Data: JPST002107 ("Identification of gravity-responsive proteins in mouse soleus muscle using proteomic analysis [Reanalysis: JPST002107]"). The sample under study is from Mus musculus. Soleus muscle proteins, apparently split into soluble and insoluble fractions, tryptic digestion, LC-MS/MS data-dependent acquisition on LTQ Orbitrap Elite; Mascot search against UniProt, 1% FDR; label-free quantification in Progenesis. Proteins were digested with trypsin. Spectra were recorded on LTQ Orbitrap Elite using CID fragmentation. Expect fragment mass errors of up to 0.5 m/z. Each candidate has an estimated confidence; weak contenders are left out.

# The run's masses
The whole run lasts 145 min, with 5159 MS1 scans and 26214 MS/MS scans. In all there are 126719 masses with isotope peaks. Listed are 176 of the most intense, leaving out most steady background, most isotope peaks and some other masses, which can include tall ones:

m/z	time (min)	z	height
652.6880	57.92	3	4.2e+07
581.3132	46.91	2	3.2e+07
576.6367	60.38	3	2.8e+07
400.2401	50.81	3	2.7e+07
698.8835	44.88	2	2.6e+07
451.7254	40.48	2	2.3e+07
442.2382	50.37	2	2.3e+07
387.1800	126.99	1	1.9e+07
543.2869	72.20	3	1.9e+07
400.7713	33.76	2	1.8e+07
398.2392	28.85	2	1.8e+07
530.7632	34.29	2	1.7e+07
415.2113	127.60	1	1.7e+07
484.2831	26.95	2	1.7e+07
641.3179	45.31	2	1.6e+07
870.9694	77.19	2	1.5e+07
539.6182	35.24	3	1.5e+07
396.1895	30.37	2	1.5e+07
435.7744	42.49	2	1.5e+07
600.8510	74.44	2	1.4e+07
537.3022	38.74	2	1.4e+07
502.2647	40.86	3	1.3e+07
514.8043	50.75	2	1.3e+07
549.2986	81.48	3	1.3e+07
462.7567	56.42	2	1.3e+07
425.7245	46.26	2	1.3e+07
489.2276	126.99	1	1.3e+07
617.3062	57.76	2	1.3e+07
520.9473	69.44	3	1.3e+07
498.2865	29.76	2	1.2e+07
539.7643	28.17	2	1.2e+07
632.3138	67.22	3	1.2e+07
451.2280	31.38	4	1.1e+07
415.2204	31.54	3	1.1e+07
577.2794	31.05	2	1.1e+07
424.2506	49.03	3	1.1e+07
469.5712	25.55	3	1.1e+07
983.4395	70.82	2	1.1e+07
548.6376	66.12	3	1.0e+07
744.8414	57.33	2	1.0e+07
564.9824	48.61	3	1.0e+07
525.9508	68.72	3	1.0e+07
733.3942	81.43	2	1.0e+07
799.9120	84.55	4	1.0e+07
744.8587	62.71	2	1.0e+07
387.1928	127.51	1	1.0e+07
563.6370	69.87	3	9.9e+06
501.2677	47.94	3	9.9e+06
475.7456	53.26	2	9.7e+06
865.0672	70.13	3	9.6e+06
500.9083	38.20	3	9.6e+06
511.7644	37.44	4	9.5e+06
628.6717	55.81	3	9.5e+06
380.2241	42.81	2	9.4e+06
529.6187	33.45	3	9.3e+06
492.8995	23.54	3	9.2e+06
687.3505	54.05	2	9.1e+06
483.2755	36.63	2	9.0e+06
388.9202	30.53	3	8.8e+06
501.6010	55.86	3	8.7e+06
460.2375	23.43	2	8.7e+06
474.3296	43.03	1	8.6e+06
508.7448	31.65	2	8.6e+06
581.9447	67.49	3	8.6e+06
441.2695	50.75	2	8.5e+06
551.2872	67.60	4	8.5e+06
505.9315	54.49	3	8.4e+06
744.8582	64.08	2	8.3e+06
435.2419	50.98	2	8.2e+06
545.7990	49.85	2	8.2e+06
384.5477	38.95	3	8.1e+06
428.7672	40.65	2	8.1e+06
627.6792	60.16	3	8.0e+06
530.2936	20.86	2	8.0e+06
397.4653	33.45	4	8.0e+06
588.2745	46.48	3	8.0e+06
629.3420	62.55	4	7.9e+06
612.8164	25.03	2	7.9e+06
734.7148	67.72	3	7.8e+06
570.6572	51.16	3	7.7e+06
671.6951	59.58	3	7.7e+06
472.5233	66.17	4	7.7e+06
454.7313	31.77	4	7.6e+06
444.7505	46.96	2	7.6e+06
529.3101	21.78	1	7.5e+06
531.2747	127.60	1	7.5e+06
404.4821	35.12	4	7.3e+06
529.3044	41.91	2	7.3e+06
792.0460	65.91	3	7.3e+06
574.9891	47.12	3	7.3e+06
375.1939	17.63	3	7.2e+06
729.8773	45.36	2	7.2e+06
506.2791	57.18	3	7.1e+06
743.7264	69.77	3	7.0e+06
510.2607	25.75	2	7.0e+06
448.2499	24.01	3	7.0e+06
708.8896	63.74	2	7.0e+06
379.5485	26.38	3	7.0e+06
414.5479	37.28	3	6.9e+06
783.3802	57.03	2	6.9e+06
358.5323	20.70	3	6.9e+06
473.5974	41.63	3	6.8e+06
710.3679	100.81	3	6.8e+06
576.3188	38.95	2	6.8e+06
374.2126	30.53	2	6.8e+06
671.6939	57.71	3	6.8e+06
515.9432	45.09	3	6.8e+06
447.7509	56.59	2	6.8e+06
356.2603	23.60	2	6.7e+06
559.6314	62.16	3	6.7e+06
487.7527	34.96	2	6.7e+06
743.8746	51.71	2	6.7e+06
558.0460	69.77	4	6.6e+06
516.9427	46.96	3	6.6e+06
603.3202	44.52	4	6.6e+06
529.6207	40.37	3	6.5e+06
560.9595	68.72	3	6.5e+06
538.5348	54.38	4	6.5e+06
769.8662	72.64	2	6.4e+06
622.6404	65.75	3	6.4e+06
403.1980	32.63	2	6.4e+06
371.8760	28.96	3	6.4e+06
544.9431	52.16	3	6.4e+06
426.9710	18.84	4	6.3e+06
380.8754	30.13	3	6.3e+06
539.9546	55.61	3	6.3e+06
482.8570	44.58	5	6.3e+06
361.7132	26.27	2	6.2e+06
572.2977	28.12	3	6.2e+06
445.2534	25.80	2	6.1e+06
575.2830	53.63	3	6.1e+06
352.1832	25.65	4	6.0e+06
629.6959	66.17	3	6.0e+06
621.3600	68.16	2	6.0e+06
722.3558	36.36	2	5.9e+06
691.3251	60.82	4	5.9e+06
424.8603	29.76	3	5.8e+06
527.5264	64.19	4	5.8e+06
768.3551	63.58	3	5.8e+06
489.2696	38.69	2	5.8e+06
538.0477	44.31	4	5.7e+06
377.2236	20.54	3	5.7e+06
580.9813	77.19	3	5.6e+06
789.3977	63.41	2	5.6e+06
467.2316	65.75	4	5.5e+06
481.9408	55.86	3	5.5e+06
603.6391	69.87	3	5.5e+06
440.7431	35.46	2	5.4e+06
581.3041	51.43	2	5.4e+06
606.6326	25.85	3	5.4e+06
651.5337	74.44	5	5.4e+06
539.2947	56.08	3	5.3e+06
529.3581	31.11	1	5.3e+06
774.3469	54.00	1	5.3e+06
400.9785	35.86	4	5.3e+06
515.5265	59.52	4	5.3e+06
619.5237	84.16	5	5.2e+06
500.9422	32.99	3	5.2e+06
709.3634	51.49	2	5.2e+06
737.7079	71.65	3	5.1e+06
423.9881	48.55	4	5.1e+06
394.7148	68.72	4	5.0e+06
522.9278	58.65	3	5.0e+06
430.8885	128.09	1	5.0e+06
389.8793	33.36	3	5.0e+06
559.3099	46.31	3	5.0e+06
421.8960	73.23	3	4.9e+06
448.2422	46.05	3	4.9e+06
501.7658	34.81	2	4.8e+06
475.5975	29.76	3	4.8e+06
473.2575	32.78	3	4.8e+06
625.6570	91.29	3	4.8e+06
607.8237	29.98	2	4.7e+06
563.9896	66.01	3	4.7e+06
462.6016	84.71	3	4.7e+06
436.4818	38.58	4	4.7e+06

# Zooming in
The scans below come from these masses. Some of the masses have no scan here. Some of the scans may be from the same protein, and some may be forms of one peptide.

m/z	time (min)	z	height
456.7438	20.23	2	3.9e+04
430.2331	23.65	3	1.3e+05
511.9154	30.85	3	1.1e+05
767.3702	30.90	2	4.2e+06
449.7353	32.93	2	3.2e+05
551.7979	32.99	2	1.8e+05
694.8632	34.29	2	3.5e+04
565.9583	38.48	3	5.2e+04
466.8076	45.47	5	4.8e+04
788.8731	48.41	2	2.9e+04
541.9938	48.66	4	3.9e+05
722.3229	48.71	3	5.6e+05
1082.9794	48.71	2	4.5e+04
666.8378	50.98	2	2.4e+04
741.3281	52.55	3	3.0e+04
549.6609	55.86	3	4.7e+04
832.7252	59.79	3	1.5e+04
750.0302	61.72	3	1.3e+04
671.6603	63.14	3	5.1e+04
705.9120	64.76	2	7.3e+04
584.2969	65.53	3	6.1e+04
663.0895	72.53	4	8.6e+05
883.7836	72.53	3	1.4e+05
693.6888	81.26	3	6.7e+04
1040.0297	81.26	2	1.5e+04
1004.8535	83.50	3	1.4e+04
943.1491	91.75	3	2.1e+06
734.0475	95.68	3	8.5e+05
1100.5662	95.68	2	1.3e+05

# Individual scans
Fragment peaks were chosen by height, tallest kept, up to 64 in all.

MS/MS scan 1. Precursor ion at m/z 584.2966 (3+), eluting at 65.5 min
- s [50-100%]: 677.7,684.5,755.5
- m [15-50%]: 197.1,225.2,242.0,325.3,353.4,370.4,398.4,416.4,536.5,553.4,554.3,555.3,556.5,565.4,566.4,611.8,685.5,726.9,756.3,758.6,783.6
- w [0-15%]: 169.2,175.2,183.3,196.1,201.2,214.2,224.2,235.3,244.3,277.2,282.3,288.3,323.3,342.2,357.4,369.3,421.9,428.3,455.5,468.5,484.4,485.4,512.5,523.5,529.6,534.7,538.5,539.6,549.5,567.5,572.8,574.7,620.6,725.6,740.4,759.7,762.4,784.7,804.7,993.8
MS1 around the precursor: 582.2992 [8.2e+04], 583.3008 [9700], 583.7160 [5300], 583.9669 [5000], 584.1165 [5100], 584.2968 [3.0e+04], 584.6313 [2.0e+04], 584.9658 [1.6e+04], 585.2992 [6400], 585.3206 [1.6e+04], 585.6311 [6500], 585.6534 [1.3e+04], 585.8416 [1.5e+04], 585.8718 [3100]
Plausible peptides:
* (+57.02)-SPGVMDNPLVMHQLR (prob. 55%)
From: Myosin-7 (Myh7, Q91Z83), if the peptide is right
Fragment assignments:
y1+	175.2
a2+	214.2
b2-H2O+	224.2
y2+	288.3
a4+ or y9+++	370.4
b4+ or y3-H2O+	398.4
y3+	416.4
b8++	428.3
y14+++	536.5
y4+	553.4
y10++	611.8
y11++	677.7
y5+	684.5
y5+ isotope	685.5
y12++	726.9
b7-H2O+	740.4
y13++	755.5
b7+	758.6
b7+ isotope	759.7
y6+	783.6
y6+ isotope	784.7
y8+	993.8

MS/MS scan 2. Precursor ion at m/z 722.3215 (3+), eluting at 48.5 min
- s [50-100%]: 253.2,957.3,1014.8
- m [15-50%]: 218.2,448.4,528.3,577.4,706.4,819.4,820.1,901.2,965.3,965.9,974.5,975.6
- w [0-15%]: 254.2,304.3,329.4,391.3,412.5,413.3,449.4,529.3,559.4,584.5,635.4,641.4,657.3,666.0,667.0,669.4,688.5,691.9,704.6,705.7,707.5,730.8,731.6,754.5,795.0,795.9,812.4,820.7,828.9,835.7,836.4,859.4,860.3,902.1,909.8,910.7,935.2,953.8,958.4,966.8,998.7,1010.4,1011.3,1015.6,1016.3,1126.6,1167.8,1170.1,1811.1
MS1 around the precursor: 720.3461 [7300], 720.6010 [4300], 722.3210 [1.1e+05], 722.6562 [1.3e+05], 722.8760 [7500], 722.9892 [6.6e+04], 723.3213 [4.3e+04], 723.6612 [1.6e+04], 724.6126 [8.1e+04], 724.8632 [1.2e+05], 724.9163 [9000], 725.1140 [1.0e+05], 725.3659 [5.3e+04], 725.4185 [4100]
Plausible peptides:
* HDC(+57.02)DLLREQYEEETEAK (prob. 99%)
From: Myosin-7 (Myh7, Q91Z83)
Fragment assignments:
y2+	218.2
b2+	253.2
y3-H2O+	329.4
b3+	413.3
y4+	448.4
y4+ isotope	449.4
b4+	528.3
b4+ isotope	529.3
y5-H2O+	559.4
y5+	577.4
b9++	584.5
b5+	641.4
b10++	666.0
y6-H2O+	688.5
y6+	706.4
y6+ isotope	707.5
b6+	754.5
b12++	795.0
y13++	819.4
y7+	835.7
b13++	859.4
b14-H2O++	901.2
b14++	909.8
y15++	957.3
b15++	974.5
y8+	998.7
b16++	1010.4
y16++	1014.8
y9+	1126.6
b9+	1167.8

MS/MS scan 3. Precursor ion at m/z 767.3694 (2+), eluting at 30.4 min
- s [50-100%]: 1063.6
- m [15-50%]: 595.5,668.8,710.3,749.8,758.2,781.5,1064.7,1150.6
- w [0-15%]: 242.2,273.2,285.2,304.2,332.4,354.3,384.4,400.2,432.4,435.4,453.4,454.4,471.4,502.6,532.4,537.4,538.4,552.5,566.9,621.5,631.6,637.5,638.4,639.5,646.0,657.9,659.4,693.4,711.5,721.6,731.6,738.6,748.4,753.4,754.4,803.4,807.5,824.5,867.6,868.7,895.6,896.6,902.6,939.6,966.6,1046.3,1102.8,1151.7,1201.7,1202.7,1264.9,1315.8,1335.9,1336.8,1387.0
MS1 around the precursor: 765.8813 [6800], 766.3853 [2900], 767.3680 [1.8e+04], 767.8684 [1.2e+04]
Plausible peptides:
* VVANSPANADYQER (prob. 99%)
From: Isoform 2 of LIM domain-binding protein 3 (Ldb3, Q9JKS4-2) (or a close relative)
Fragment assignments:
a3+	242.2
y2+	304.2
b4+	384.4
y3+	432.4
b5-H2O+	453.4
b5+	471.4
y9++	532.4
y4+	595.5
b7-H2O+	621.5
b7+	639.5
y12-H2O++	659.4
y12++	668.8
y5-NH3+	693.4
y5+	710.3
y5+ isotope	711.5
b8+	753.4
p-H2O++	758.2
y6+	781.5
b9-NH3+	807.5
b9+	824.5
y7+	895.6
y7+ isotope	896.6
b10+	939.6
y8+	966.6
y9+	1063.6
y9+ isotope	1064.7
b11+	1102.8
y10+	1150.6
y10+ isotope	1151.7
a12+	1202.7
y11+	1264.9
y12+	1335.9
y12+ isotope	1336.8

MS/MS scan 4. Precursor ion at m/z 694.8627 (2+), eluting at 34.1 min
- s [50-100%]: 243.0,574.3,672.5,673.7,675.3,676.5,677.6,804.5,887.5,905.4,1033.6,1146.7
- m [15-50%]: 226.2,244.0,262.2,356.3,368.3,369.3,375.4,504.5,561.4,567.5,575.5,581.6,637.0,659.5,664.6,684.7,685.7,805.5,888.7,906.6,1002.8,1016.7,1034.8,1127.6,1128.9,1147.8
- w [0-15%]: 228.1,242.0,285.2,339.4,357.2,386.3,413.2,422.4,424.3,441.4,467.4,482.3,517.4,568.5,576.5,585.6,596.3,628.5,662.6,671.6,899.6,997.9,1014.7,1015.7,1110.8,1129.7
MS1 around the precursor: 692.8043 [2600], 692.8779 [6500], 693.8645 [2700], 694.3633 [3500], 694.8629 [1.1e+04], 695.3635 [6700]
Plausible peptides:
* AK(+43.01)LQTENGELSR (prob. 45%)
* (+43.01)-AKLQTENGELSR (prob. 45%)
From: Myosin-7 (Myh7, Q91Z83)
Fragment assignments, assuming the first:
b2-NH3+	226.2
y2+	262.2
b3+	356.3
b3+ isotope	357.2
y3+	375.4
b4-NH3+	467.4
y4+	504.5
y9++	517.4
y5+	561.4
b5+	585.6
y11++	659.5
y6+	675.3
p-H2O++	685.7
y7+	804.5
y7+ isotope	805.5
y8+	905.4
y8+ isotope	906.6
b9+	1014.7
y9+	1033.6
y9+ isotope	1034.8
b10+	1127.6
y10+	1146.7
y10+ isotope	1147.8

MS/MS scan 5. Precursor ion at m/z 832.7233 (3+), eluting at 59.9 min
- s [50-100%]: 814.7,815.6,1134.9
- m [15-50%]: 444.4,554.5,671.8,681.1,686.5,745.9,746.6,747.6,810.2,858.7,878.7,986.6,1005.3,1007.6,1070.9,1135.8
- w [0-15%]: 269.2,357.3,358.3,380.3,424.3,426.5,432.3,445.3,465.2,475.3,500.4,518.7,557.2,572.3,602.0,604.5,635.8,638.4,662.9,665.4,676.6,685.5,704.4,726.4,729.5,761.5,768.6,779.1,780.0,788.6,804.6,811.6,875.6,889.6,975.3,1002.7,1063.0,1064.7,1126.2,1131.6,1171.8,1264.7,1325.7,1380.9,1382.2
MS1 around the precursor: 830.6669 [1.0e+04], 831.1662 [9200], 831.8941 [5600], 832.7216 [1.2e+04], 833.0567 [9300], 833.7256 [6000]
Plausible peptides:
* VKEMTERLEDEEEMN(+0.98)AELTAK (prob. 75%)
From: Myosin-7 (Myh7, Q91Z83) (or a close relative), if the peptide is right
Fragment assignments:
b3+	357.3
y4+	432.3
b11++	681.1
y7-H2O+	729.5
y7+	747.6
b13++	810.2
b14++	875.6
y8+	878.7
y17++	1005.3
y9+	1007.6
y18++	1070.9
y19++	1134.9
y12+	1380.9

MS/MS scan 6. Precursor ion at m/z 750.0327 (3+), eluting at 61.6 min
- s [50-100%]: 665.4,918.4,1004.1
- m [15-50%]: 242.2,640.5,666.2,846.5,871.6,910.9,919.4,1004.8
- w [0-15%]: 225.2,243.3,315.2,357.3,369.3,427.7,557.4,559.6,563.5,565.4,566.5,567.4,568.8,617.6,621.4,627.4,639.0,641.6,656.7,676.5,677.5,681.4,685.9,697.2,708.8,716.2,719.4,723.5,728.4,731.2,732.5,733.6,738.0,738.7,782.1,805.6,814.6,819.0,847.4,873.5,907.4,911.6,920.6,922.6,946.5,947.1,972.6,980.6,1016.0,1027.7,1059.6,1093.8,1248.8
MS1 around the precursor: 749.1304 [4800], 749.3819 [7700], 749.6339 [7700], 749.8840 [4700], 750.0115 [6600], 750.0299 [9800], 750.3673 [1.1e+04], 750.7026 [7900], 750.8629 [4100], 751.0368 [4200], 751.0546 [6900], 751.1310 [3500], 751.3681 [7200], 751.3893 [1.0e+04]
Plausible peptides:
* LQDAEEAVEAVNAK(+57.02)C(+57.02)SSLEK (prob. 25%)
* LQDAEEAVE(+57.02)AVNAKC(+57.02)SSLEK (prob. 10%)
From: Myosin-7 (Myh7, Q91Z83) (or a close relative), if the peptide is right
Fragment assignments, assuming the first:
b2-NH3+	225.2
b2+	242.2
b3+	357.3
b5+	557.4
y5+	563.5
y12++	697.2
y6+	723.5
y14++	782.1
y15++	846.5
y16++	910.9
y17++	946.5
y18++	1004.1

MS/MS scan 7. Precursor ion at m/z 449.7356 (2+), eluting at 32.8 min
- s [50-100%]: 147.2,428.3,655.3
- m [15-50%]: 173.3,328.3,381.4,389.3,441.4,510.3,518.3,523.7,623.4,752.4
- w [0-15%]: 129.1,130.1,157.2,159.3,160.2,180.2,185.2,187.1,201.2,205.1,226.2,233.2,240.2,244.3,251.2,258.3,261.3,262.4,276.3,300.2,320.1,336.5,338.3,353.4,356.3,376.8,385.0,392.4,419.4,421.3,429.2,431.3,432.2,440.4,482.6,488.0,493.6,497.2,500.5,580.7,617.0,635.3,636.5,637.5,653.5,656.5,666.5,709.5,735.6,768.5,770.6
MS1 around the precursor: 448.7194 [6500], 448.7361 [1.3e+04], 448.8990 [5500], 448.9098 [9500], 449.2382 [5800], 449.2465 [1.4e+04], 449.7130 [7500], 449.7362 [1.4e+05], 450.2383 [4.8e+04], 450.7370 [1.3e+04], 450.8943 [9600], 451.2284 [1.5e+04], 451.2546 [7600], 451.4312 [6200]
Plausible peptides:
* (+43.01)-SIHELEK (prob. 90%)
From: Myosin-7 (Myh7, Q91Z83) (or a close relative)
Fragment assignments:
y1-H2O+	129.1
y1+	147.2
b2-H2O+	226.2
b2+	244.3
y2-H2O+	258.3
y2+	276.3
y5++	328.3
b3+	381.4
y6++	385.0
y3+	389.3
b4+	510.3
y4+	518.3
b5+	623.4
y5+	655.3
y5+ isotope	656.5
b6+	752.4
y6+	768.5

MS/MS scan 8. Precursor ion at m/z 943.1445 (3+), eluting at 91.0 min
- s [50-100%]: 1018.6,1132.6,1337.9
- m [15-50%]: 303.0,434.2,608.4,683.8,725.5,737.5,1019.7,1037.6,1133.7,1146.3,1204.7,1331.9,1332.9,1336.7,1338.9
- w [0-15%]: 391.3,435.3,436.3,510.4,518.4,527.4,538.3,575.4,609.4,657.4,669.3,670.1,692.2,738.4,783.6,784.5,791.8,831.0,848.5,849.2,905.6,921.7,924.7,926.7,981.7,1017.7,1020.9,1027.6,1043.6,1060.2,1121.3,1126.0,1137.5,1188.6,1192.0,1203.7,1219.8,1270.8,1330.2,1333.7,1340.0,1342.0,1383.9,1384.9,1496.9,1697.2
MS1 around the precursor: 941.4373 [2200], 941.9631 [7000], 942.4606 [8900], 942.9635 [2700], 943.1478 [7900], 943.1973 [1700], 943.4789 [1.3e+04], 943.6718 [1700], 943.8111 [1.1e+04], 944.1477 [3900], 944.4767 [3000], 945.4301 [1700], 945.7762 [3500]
Plausible peptides:
* DQTPGKGTLEDQIIQANPALEAFGN(+0.98)AK (prob. 85%)
From: Myosin-7 (Myh7, Q91Z83)
Fragment assignments:
y6+	608.4
y6+ isotope	609.4
b13-H2O++	683.8
y7+	737.5
y7+ isotope	738.4
b16++	848.5
b17++	905.6
y9+	921.7
y10+	1018.6
y10+ isotope	1019.7
b10+	1027.6
y11+	1132.6
y11+ isotope	1133.7
b22-H2O++	1137.5
b22++	1146.3
y12+	1203.7
b23++	1219.8
b12+	1270.8
y13+	1331.9
y13+ isotope	1332.9
b13+	1383.9
b13+ isotope	1384.9
b14+	1496.9

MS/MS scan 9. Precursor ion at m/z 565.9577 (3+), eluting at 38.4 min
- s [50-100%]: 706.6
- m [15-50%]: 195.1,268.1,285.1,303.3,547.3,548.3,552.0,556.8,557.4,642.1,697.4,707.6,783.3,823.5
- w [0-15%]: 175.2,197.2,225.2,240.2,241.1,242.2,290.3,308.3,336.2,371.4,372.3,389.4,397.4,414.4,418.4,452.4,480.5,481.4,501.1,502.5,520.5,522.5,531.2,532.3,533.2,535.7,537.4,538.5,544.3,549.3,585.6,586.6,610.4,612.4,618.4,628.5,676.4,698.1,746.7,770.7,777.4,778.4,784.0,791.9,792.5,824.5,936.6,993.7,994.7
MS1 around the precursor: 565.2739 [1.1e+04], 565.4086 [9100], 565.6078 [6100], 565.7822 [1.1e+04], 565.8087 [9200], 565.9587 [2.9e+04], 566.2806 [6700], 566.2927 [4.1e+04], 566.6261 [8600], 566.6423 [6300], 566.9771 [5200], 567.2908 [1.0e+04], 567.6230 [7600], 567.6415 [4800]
Plausible peptides:
* (+43.01)-IKELTYQTEEDRK (prob. 80%)
* IK(+43.01)ELTYQTEEDRK (prob. 5%)
From: Myosin-7 (Myh7, Q91Z83)
Fragment assignments, assuming the first:
b2-NH3+	268.1
b2+	285.1
y2+	303.3
y6++	389.4
b3+	414.4
y3+	418.4
y4+	547.3
y9++	585.6
b5-H2O+	610.4
b5+	628.5
y10++	642.1
y5+	676.4
b11++ or y11-H2O++	697.4
y11++	706.6
y12++	770.7
y6+	777.4
y6+ isotope	778.4

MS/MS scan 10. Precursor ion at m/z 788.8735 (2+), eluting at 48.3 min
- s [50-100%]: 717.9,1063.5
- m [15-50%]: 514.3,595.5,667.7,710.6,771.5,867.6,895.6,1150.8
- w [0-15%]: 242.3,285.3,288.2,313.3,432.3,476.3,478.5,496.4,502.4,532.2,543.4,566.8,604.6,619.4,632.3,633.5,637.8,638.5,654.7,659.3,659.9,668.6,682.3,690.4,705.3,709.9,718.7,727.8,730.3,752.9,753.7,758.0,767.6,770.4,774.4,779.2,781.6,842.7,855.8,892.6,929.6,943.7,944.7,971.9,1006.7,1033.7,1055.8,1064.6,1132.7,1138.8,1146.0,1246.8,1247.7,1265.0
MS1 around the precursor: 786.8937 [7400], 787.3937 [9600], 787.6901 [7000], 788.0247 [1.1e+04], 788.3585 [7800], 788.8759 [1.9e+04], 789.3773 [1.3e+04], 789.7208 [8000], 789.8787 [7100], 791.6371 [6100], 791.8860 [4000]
Compared with scan 3, this peptide measures about 43.01 Da heavier. Recurring here: scan 3's y3+, y4+, y5+, y6+, y7+, y9+ and y10+. Moved by the same mass: that scan's b5+ to 514.3, b7+ to 682.3, b9+ to 867.6.
Plausible peptides:
* (+43.01)-VVANSPANADYQER (prob. 85%)
From: Isoform 2 of LIM domain-binding protein 3 (Ldb3, Q9JKS4-2) (or a close relative)
Fragment assignments:
b2+	242.3
a3+	285.3
b3+	313.3
y3+	432.3
b5-H2O+	496.4
b5+	514.3
y4+	595.5
b7+	682.3
y5+	710.6
y13++	717.9
y6+	781.6
b9+	867.6
y7+	895.6
y9+	1063.5
y9+ isotope	1064.6
y10-H2O+	1132.7
y10+	1150.8
y11-H2O+	1246.8
y11-NH3+	1247.7

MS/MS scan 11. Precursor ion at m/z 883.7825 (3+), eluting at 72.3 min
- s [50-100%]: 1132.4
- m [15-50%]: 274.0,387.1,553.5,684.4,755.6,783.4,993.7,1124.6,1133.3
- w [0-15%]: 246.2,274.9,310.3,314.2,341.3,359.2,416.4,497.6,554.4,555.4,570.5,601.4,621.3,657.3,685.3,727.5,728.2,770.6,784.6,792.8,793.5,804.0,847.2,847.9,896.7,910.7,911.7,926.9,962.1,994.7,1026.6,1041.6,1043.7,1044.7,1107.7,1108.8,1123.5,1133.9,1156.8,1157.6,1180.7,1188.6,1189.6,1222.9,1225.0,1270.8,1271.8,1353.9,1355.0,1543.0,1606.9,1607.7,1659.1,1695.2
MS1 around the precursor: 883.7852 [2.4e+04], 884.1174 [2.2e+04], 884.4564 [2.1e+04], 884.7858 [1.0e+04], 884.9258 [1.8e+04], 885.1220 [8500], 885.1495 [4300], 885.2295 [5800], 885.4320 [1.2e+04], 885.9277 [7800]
Plausible peptides:
* C(+57.02)IIPNETKSPGVMDNPLVMHQLR (prob. 99%)
From: Myosin-7 (Myh7, Q91Z83)
Fragment assignments:
a2+	246.2
b2+	274.0
a3+	359.2
b3+	387.1
y3+	416.4
y4+	553.5
y4+ isotope	554.4
y5+	684.4
y5+ isotope	685.3
b6+	727.5
y13++	755.6
y6+	783.4
y6+ isotope	784.6
y14++	804.0
y7+	896.7
y16++	911.7
y17++	962.1
y8+	993.7
y8+ isotope	994.7
b9+	1043.7
y9+	1107.7
y9+ isotope	1108.8
y20++	1132.4
y21++	1188.6
y11+	1353.9
y11+ isotope	1355.0
b14+	1543.0
y14+	1606.9

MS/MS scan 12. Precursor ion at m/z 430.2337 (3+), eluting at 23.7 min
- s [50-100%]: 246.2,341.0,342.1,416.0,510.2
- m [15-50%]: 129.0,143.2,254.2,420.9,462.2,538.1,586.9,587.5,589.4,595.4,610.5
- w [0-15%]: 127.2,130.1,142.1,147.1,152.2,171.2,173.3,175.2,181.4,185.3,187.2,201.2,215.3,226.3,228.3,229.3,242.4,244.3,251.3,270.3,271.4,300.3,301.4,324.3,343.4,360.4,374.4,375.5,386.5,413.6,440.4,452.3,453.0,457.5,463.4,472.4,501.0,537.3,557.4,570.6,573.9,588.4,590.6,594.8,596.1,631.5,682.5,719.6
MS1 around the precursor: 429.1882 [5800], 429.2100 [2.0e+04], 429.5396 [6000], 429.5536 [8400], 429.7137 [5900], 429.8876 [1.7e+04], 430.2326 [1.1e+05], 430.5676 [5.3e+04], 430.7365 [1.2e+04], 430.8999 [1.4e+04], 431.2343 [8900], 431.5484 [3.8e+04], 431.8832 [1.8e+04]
Plausible peptides:
* VK(+43.01)DALEKSEAR (prob. 65%)
* (+43.01)-VKDALEKSEAR (prob. 25%)
From: Myosin-7 (Myh7, Q91Z83) (or a close relative)
Fragment assignments, assuming the first:
y1+	175.2
y2+	246.2
b2-NH3+	254.2
y6++	360.4
y3+	375.5
b4-NH3+	440.4
y8++	452.3
y4+	462.2
y9++	510.2
y10++	595.4
y6+	719.6

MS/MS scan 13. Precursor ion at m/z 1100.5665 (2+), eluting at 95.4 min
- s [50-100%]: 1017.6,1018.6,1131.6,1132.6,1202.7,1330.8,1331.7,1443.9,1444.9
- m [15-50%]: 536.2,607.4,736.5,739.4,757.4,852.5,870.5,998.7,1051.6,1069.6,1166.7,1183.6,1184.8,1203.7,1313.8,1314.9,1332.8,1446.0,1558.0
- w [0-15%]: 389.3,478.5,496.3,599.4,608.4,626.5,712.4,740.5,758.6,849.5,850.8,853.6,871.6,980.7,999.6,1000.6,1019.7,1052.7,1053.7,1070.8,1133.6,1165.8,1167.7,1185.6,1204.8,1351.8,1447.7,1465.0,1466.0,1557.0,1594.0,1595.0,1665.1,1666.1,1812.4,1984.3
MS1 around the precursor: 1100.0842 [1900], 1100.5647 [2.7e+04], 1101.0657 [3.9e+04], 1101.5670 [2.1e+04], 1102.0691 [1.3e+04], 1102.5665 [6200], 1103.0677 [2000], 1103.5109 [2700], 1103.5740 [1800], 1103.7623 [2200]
Plausible peptides:
* GTLEDQIIQANPALEAFGNAK (prob. 99%)
From: Myosin-7 (Myh7, Q91Z83) (or a close relative)
Fragment assignments:
y4+	389.3
y6+	607.4
y6+ isotope	608.4
b6-H2O+	626.5
y7+	736.5
b7-H2O+	739.4
b7-H2O+ isotope	740.5
b7+	757.4
b7+ isotope	758.6
y8+	849.5
b8-H2O+	852.5
b8+	870.5
b8+ isotope	871.6
b9-H2O+	980.7
b9+	998.7
y10+	1017.6
y10+ isotope	1018.6
b10-H2O+	1051.6
b10-H2O+ isotope	1052.7
b10+	1069.6
b10+ isotope	1070.8
y11+	1131.6
y11+ isotope	1132.6
b11-H2O+	1165.8
b11-NH3+	1166.7
b11-NH3+ isotope	1167.7
b11+	1183.6
b11+ isotope	1184.8
y12+	1202.7
y12+ isotope	1203.7
y13-NH3+	1313.8
y13-NH3+ isotope	1314.9
y13+	1330.8
y13+ isotope	1331.7
b13+	1351.8
y14+	1443.9
y14+ isotope	1444.9
b14-NH3+	1447.7
y15+	1557.0
b15+	1594.0
b15+ isotope	1595.0
b16+	1665.1
b16+ isotope	1666.1

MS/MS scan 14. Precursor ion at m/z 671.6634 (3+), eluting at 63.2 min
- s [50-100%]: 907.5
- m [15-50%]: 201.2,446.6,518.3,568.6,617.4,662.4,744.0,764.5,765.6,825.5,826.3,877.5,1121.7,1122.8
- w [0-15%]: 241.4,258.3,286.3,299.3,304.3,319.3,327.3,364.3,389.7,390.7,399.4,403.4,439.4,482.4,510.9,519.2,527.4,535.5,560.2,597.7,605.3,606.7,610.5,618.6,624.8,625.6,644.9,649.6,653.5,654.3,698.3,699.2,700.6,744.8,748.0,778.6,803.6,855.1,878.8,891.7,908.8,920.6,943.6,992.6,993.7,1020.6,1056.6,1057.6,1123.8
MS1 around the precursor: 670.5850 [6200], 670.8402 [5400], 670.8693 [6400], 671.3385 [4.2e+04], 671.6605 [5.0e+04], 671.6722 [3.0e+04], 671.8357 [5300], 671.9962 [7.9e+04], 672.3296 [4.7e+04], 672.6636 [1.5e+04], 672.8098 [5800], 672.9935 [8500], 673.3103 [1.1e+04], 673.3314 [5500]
Plausible peptides:
* HRLQNEIEDLM(+15.99)VDVER at M+1 (prob. 65%)
* HRLQN(+0.98)EIEDLM(+15.99)VDVER (prob. 15%)
From: Myosin-7 (Myh7, Q91Z83) (or a close relative), if the peptide is right
Fragment assignments, assuming the first:
y2-H2O+	286.3
y2+	304.3
b6++	389.7
y3+	403.4
y7++	439.4
b7++	446.6
b8++	510.9
y4+	518.3
y4+ isotope	519.2
b4+	535.5
b9++	568.6
y5+	617.4
y5+ isotope	618.6
b10++	624.8
b5+	649.6
b11++	698.3
b12++	748.0
y6+	764.5
y6+ isotope	765.6
b6+	778.6
y13++	803.6
b14++	855.1
y7+	877.5
b7+	891.7
y8+	992.6
b8+	1020.6
y9+	1121.7
y9+ isotope	1122.8

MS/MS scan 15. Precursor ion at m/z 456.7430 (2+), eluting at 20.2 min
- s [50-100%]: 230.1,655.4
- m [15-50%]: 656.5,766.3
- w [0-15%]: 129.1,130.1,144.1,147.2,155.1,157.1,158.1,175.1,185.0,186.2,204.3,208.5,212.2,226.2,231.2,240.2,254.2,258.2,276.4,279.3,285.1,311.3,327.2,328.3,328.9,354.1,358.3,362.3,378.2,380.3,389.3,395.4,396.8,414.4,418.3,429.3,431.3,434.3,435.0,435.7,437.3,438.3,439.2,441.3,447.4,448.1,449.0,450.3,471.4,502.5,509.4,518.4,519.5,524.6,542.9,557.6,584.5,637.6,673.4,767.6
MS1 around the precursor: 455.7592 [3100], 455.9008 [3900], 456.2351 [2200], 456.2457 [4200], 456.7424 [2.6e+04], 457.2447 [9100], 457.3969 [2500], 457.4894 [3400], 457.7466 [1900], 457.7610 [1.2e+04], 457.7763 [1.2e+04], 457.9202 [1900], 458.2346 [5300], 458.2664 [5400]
Compared with scan 7, this peptide measures about 14.01 Da heavier. The peaks in common include scan 7's y1+, y2+, y3+, y4+ and y5+. Shifted by that mass: that scan's b2+ to 258.2, b3+ to 395.4, b6+ to 766.3.
Plausible peptides:
* (+57.02)-SIHELEK (prob. 65%)
From: Myosin-7 (Myh7, Q91Z83) (or a close relative), if the peptide is right
Fragment assignments:
y1+	147.2
a2+	230.1
b2-H2O+	240.2
b2+	258.2
y2+	276.4
y3+	389.3
b3+	395.4
p-H2O++	448.1
y4+	518.4
y4+ isotope	519.5
y5+	655.4
y5+ isotope	656.5
b6+	766.3

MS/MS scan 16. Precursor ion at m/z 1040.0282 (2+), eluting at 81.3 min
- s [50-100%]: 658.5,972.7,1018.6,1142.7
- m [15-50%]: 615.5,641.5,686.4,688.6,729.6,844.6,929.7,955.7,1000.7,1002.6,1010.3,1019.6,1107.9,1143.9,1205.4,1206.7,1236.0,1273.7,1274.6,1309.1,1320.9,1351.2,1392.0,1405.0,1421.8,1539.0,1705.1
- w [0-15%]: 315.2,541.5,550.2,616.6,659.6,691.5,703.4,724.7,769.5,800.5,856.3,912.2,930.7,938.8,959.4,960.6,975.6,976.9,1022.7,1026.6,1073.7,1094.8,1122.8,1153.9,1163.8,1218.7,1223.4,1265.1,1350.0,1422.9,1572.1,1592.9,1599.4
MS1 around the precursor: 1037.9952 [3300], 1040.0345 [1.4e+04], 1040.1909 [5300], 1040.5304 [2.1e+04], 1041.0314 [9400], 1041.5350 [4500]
Plausible peptides:
* LLSNLFANYAGADAPADK(+43.01)GK (prob. 85%)
From: Myosin-7 (Myh7, Q91Z83)
Fragment assignments:
b5+	541.5
y6-NH3+	641.5
y6+	658.5
y6+ isotope	659.6
b6+	688.6
y7+	729.6
y8+	844.6
b18++	938.8
y10-NH3+	955.7
y10+	972.7
b9-H2O+	1018.6
b10+	1107.9
y12+	1206.7
b12-NH3+	1218.7
b12+	1236.0
y13+	1320.9
y14+	1392.0
b14-NH3+	1405.0
b14+	1421.8
b14+ isotope	1422.9
y15+	1539.0
b16-H2O+	1572.1
b17+	1705.1

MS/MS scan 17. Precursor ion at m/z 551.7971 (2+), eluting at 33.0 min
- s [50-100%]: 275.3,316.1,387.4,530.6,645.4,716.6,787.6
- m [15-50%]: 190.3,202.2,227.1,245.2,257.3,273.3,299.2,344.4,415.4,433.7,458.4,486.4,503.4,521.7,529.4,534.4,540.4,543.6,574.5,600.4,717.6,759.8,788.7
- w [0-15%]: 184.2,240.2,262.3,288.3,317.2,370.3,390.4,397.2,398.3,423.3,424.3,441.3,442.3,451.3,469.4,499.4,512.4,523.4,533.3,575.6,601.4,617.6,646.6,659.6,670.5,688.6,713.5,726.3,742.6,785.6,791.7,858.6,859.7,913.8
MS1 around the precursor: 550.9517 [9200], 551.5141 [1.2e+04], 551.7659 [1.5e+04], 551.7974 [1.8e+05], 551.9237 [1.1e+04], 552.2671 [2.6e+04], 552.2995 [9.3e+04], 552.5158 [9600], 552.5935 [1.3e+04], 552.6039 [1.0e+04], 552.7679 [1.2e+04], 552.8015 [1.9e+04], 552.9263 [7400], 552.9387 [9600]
Plausible peptides:
* (+43.01)-SNAAAAALDKK (prob. 90%)
From: Myosin-7 (Myh7, Q91Z83) (or a close relative)
Fragment assignments:
b2+	245.2
y2-H2O+	257.3
y2+	275.3
b3-NH3+	299.2
b3+	316.1
b4-NH3+	370.3
b4+	387.4
y3+	390.4
b5-NH3+	441.3
b5+	458.4
y4+	503.4
b6+	529.4
y5+	574.5
y5+ isotope	575.6
b7+	600.4
b7+ isotope	601.4
y6+	645.4
y6+ isotope	646.6
b8+	713.5
y7+	716.6
y7+ isotope	717.6
y8+	787.6
y8+ isotope	788.7
y9+	858.6

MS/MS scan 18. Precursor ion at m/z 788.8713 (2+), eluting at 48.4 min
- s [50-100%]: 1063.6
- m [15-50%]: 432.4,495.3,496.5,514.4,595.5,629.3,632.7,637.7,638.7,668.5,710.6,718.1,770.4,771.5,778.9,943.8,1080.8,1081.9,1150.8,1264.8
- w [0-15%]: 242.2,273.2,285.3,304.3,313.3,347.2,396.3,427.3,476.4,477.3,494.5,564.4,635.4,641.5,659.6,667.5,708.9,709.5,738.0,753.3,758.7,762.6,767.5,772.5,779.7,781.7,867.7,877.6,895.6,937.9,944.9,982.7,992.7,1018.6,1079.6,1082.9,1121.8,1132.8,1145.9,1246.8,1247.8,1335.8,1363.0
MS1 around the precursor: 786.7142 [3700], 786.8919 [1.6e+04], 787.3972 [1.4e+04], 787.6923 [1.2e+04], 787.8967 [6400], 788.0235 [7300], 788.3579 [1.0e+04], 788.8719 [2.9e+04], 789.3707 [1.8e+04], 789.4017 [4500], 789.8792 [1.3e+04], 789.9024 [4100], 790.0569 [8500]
Same precursor as scan 10 and at about the same time. The peaks in common include that scan's y3+, y4+, y5+, y6+, y7+, y9+, y10+ and y13++.
Plausible peptides:
* (+43.01)-VVANSPANADYQER (prob. 85%)
From: Isoform 2 of LIM domain-binding protein 3 (Ldb3, Q9JKS4-2) (or a close relative)
Fragment assignments:
b2+	242.2
a3+	285.3
y2+	304.3
b3+	313.3
y3+	432.4
b5-H2O+	496.5
b5+	514.4
y4+	595.5
y12-H2O++	659.6
y12++	668.5
y5+	710.6
y13++	718.1
y6+	781.7
b9+	867.7
y7-H2O+	877.6
y7+	895.6
b10+	982.7
y9+	1063.6
y10+	1150.8
y11+	1264.8
y12+	1335.8

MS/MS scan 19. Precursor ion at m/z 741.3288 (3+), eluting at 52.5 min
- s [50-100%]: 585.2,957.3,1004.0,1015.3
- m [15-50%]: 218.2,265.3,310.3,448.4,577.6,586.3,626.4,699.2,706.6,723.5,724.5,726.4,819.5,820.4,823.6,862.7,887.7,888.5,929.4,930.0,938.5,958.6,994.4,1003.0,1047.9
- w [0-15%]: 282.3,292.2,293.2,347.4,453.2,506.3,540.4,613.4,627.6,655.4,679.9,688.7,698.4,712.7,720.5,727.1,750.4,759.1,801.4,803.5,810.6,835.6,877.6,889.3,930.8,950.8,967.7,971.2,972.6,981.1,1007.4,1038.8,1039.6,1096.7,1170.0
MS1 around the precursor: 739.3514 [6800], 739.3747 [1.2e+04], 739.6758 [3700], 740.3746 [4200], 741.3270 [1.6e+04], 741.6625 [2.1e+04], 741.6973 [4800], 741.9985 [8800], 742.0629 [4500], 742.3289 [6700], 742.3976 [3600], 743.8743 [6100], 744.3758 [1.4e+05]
Compared with scan 2, this peptide measures about 57.02 Da heavier. The peaks in common include scan 2's y2+, y4+, y5+, y7+, y13++ and y15++. Shifted by that mass, divided by the ion's charge: scan 2's b2+ to 310.3, b5+ to 698.4, b12++ to 823.6, b14++ to 938.5, b15++ to 1003.0.
Plausible peptides:
* (+57.02)-HDC(+57.02)DLLREQYEEETEAK (prob. 55%)
* H(+57.02)DC(+57.02)DLLREQYEEETEAK (prob. 15%)
* HD(+57.02)C(+57.02)DLLREQYEEETEAK (prob. 5%)
From: Myosin-7 (Myh7, Q91Z83), if the peptide is right
Fragment assignments, assuming the first:
y2+	218.2
a2+	282.3
b2-H2O+	292.2
b2+	310.3
y3+	347.4
y4+	448.4
y5+	577.6
b4+ or y14+++	585.2
b5+	698.4
y6+ or y11++	706.6
b11++	759.1
y13++	819.5
b12++	823.6
y7+	835.6
b14++	938.5
y15++	957.3
b7+	967.7
b15++	1003.0
b16++	1038.8
b8+	1096.7

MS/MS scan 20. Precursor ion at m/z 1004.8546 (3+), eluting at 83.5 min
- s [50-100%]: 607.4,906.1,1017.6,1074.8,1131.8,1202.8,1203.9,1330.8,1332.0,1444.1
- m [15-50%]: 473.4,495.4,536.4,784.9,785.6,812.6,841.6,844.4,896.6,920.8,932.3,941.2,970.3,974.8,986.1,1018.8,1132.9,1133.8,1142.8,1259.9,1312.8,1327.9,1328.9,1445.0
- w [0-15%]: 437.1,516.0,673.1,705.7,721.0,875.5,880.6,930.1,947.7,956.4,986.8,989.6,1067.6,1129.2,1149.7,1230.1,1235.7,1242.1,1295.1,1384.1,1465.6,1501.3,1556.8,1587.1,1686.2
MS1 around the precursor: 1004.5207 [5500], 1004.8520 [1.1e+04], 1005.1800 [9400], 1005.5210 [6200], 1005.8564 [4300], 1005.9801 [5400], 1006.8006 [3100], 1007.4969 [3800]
Plausible peptides: no peptide assigned

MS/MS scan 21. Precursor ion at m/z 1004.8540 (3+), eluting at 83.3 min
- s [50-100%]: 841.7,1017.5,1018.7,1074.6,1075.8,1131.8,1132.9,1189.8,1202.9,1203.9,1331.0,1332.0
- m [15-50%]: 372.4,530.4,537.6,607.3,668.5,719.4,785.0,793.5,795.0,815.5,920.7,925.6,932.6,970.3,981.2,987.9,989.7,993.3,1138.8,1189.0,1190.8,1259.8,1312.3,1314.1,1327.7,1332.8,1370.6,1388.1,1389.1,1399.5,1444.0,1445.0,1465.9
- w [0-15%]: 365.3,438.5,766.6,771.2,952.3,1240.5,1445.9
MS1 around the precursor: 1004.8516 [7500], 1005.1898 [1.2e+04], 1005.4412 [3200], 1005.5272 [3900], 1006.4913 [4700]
Plausible peptides:
* K(+58.01)DQTPGKGTLEDQIIQANPALEAFGNAK (prob. 15%)
* KDQTPGK(+58.01)GTLEDQIIQANPALEAFGNAK (prob. 15%)
From: Myosin-7 (Myh7, Q91Z83), if the peptide is right
Fragment assignments, assuming the first:
y4-NH3+	372.4
y6+ or b11++	607.3
b6-NH3+	668.5
y9+	920.7
b18-H2O++	989.7
y10+	1017.5
y10+ isotope	1018.7
y11+	1131.8
y11+ isotope	1132.9
y12+	1202.9
y13+	1331.0
y13+ isotope	1332.0
y14+	1444.0
y14+ isotope	1445.0

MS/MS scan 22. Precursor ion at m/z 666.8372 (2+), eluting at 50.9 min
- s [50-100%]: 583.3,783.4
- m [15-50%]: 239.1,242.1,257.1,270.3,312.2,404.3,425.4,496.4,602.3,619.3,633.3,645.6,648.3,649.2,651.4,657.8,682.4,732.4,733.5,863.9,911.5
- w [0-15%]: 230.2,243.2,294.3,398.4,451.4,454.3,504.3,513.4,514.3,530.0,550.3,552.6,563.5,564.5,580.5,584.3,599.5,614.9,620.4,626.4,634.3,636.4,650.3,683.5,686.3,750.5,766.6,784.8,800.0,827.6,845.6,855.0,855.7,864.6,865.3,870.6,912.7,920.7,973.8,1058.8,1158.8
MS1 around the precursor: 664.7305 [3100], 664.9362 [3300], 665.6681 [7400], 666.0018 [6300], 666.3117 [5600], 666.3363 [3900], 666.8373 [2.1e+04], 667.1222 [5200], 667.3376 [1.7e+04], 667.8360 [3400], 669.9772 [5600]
Plausible peptides:
* (+43.01)-GSSFQTVSALHR (prob. 85%)
From: Myosin-7 (Myh7, Q91Z83) (or a close relative)
Fragment assignments:
b3-H2O+	257.1
y2-H2O+	294.3
y2+	312.2
b4-H2O+	404.3
y3+	425.4
y4+	496.4
y9++	530.0
b5+	550.3
y5+	583.3
y5+ isotope	584.3
b6-H2O+	633.3
b6+	651.4
p-H2O++	657.8
y6+	682.4
y6+ isotope	683.5
b7-H2O+	732.4
b7-H2O+ isotope	733.5
y7+	783.4
y8+	911.5

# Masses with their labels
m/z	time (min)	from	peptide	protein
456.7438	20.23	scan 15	(+57.02)-SIHELEK (uncertain)	Myh7 (or a close relative), if the peptide is right
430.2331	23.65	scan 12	VK(+43.01)DALEKSEAR (site uncertain)	Myh7 (or a close relative)
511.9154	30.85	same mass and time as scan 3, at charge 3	VVANSPANADYQER	Ldb3 (or a close relative)
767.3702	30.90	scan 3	VVANSPANADYQER	Ldb3 (or a close relative)
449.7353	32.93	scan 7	(+43.01)-SIHELEK	Myh7 (or a close relative)
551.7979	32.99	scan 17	(+43.01)-SNAAAAALDKK	Myh7 (or a close relative)
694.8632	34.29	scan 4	AK(+43.01)LQTENGELSR (site uncertain)	Myh7
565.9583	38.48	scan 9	(+43.01)-IKELTYQTEEDRK (site uncertain)	Myh7
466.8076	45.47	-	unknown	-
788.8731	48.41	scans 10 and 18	(+43.01)-VVANSPANADYQER	Ldb3 (or a close relative)
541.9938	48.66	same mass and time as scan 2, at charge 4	HDC(+57.02)DLLREQYEEETEAK	Myh7
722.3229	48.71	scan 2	HDC(+57.02)DLLREQYEEETEAK	Myh7
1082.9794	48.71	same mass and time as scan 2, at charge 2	HDC(+57.02)DLLREQYEEETEAK	Myh7
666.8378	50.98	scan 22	(+43.01)-GSSFQTVSALHR	Myh7 (or a close relative)
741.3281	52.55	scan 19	(+57.02)-HDC(+57.02)DLLREQYEEETEAK (uncertain)	Myh7, if the peptide is right
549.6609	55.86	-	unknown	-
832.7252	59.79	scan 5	VKEMTERLEDEEEMN(+0.98)AELTAK (uncertain)	Myh7 (or a close relative), if the peptide is right
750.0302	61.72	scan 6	LQDAEEAVEAVNAK(+57.02)C(+57.02)SSLEK (only a guess)	Myh7 (or a close relative), if the peptide is right
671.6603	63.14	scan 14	HRLQNEIEDLM(+15.99)VDVER at M+1 (uncertain)	Myh7 (or a close relative), if the peptide is right
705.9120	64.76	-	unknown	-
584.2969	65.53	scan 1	(+57.02)-SPGVMDNPLVMHQLR (uncertain)	Myh7, if the peptide is right
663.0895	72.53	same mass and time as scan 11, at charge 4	C(+57.02)IIPNETKSPGVMDNPLVMHQLR	Myh7
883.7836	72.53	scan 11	C(+57.02)IIPNETKSPGVMDNPLVMHQLR	Myh7
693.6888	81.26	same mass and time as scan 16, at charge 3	LLSNLFANYAGADAPADK(+43.01)GK	Myh7
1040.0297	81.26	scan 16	LLSNLFANYAGADAPADK(+43.01)GK	Myh7
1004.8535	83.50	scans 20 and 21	K(+58.01)DQTPGKGTLEDQIIQANPALEAFGNAK (only a guess)	Myh7, if the peptide is right
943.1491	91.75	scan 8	DQTPGKGTLEDQIIQANPALEAFGN(+0.98)AK	Myh7
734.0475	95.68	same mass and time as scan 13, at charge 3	GTLEDQIIQANPALEAFGNAK	Myh7 (or a close relative)
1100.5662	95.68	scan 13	GTLEDQIIQANPALEAFGNAK	Myh7 (or a close relative)

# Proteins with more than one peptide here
- Scans 2, 4, 7, 8, 9, 11, 12, 13, 16, 17 and 22: 11 peptides of Myosin-7 (Myh7, Q91Z83). These scans cover residues 208-234, 616-635, 641-652, 672-694, 859-869, 1278-1289, 1338-1354, 1435-1445, 1522-1528 and 1847-1859 of its 1935 residues. 5 of the peptides could also come from a close relative. Scans 1, 5, 6, 14, 15, 19 and 21 may belong here too.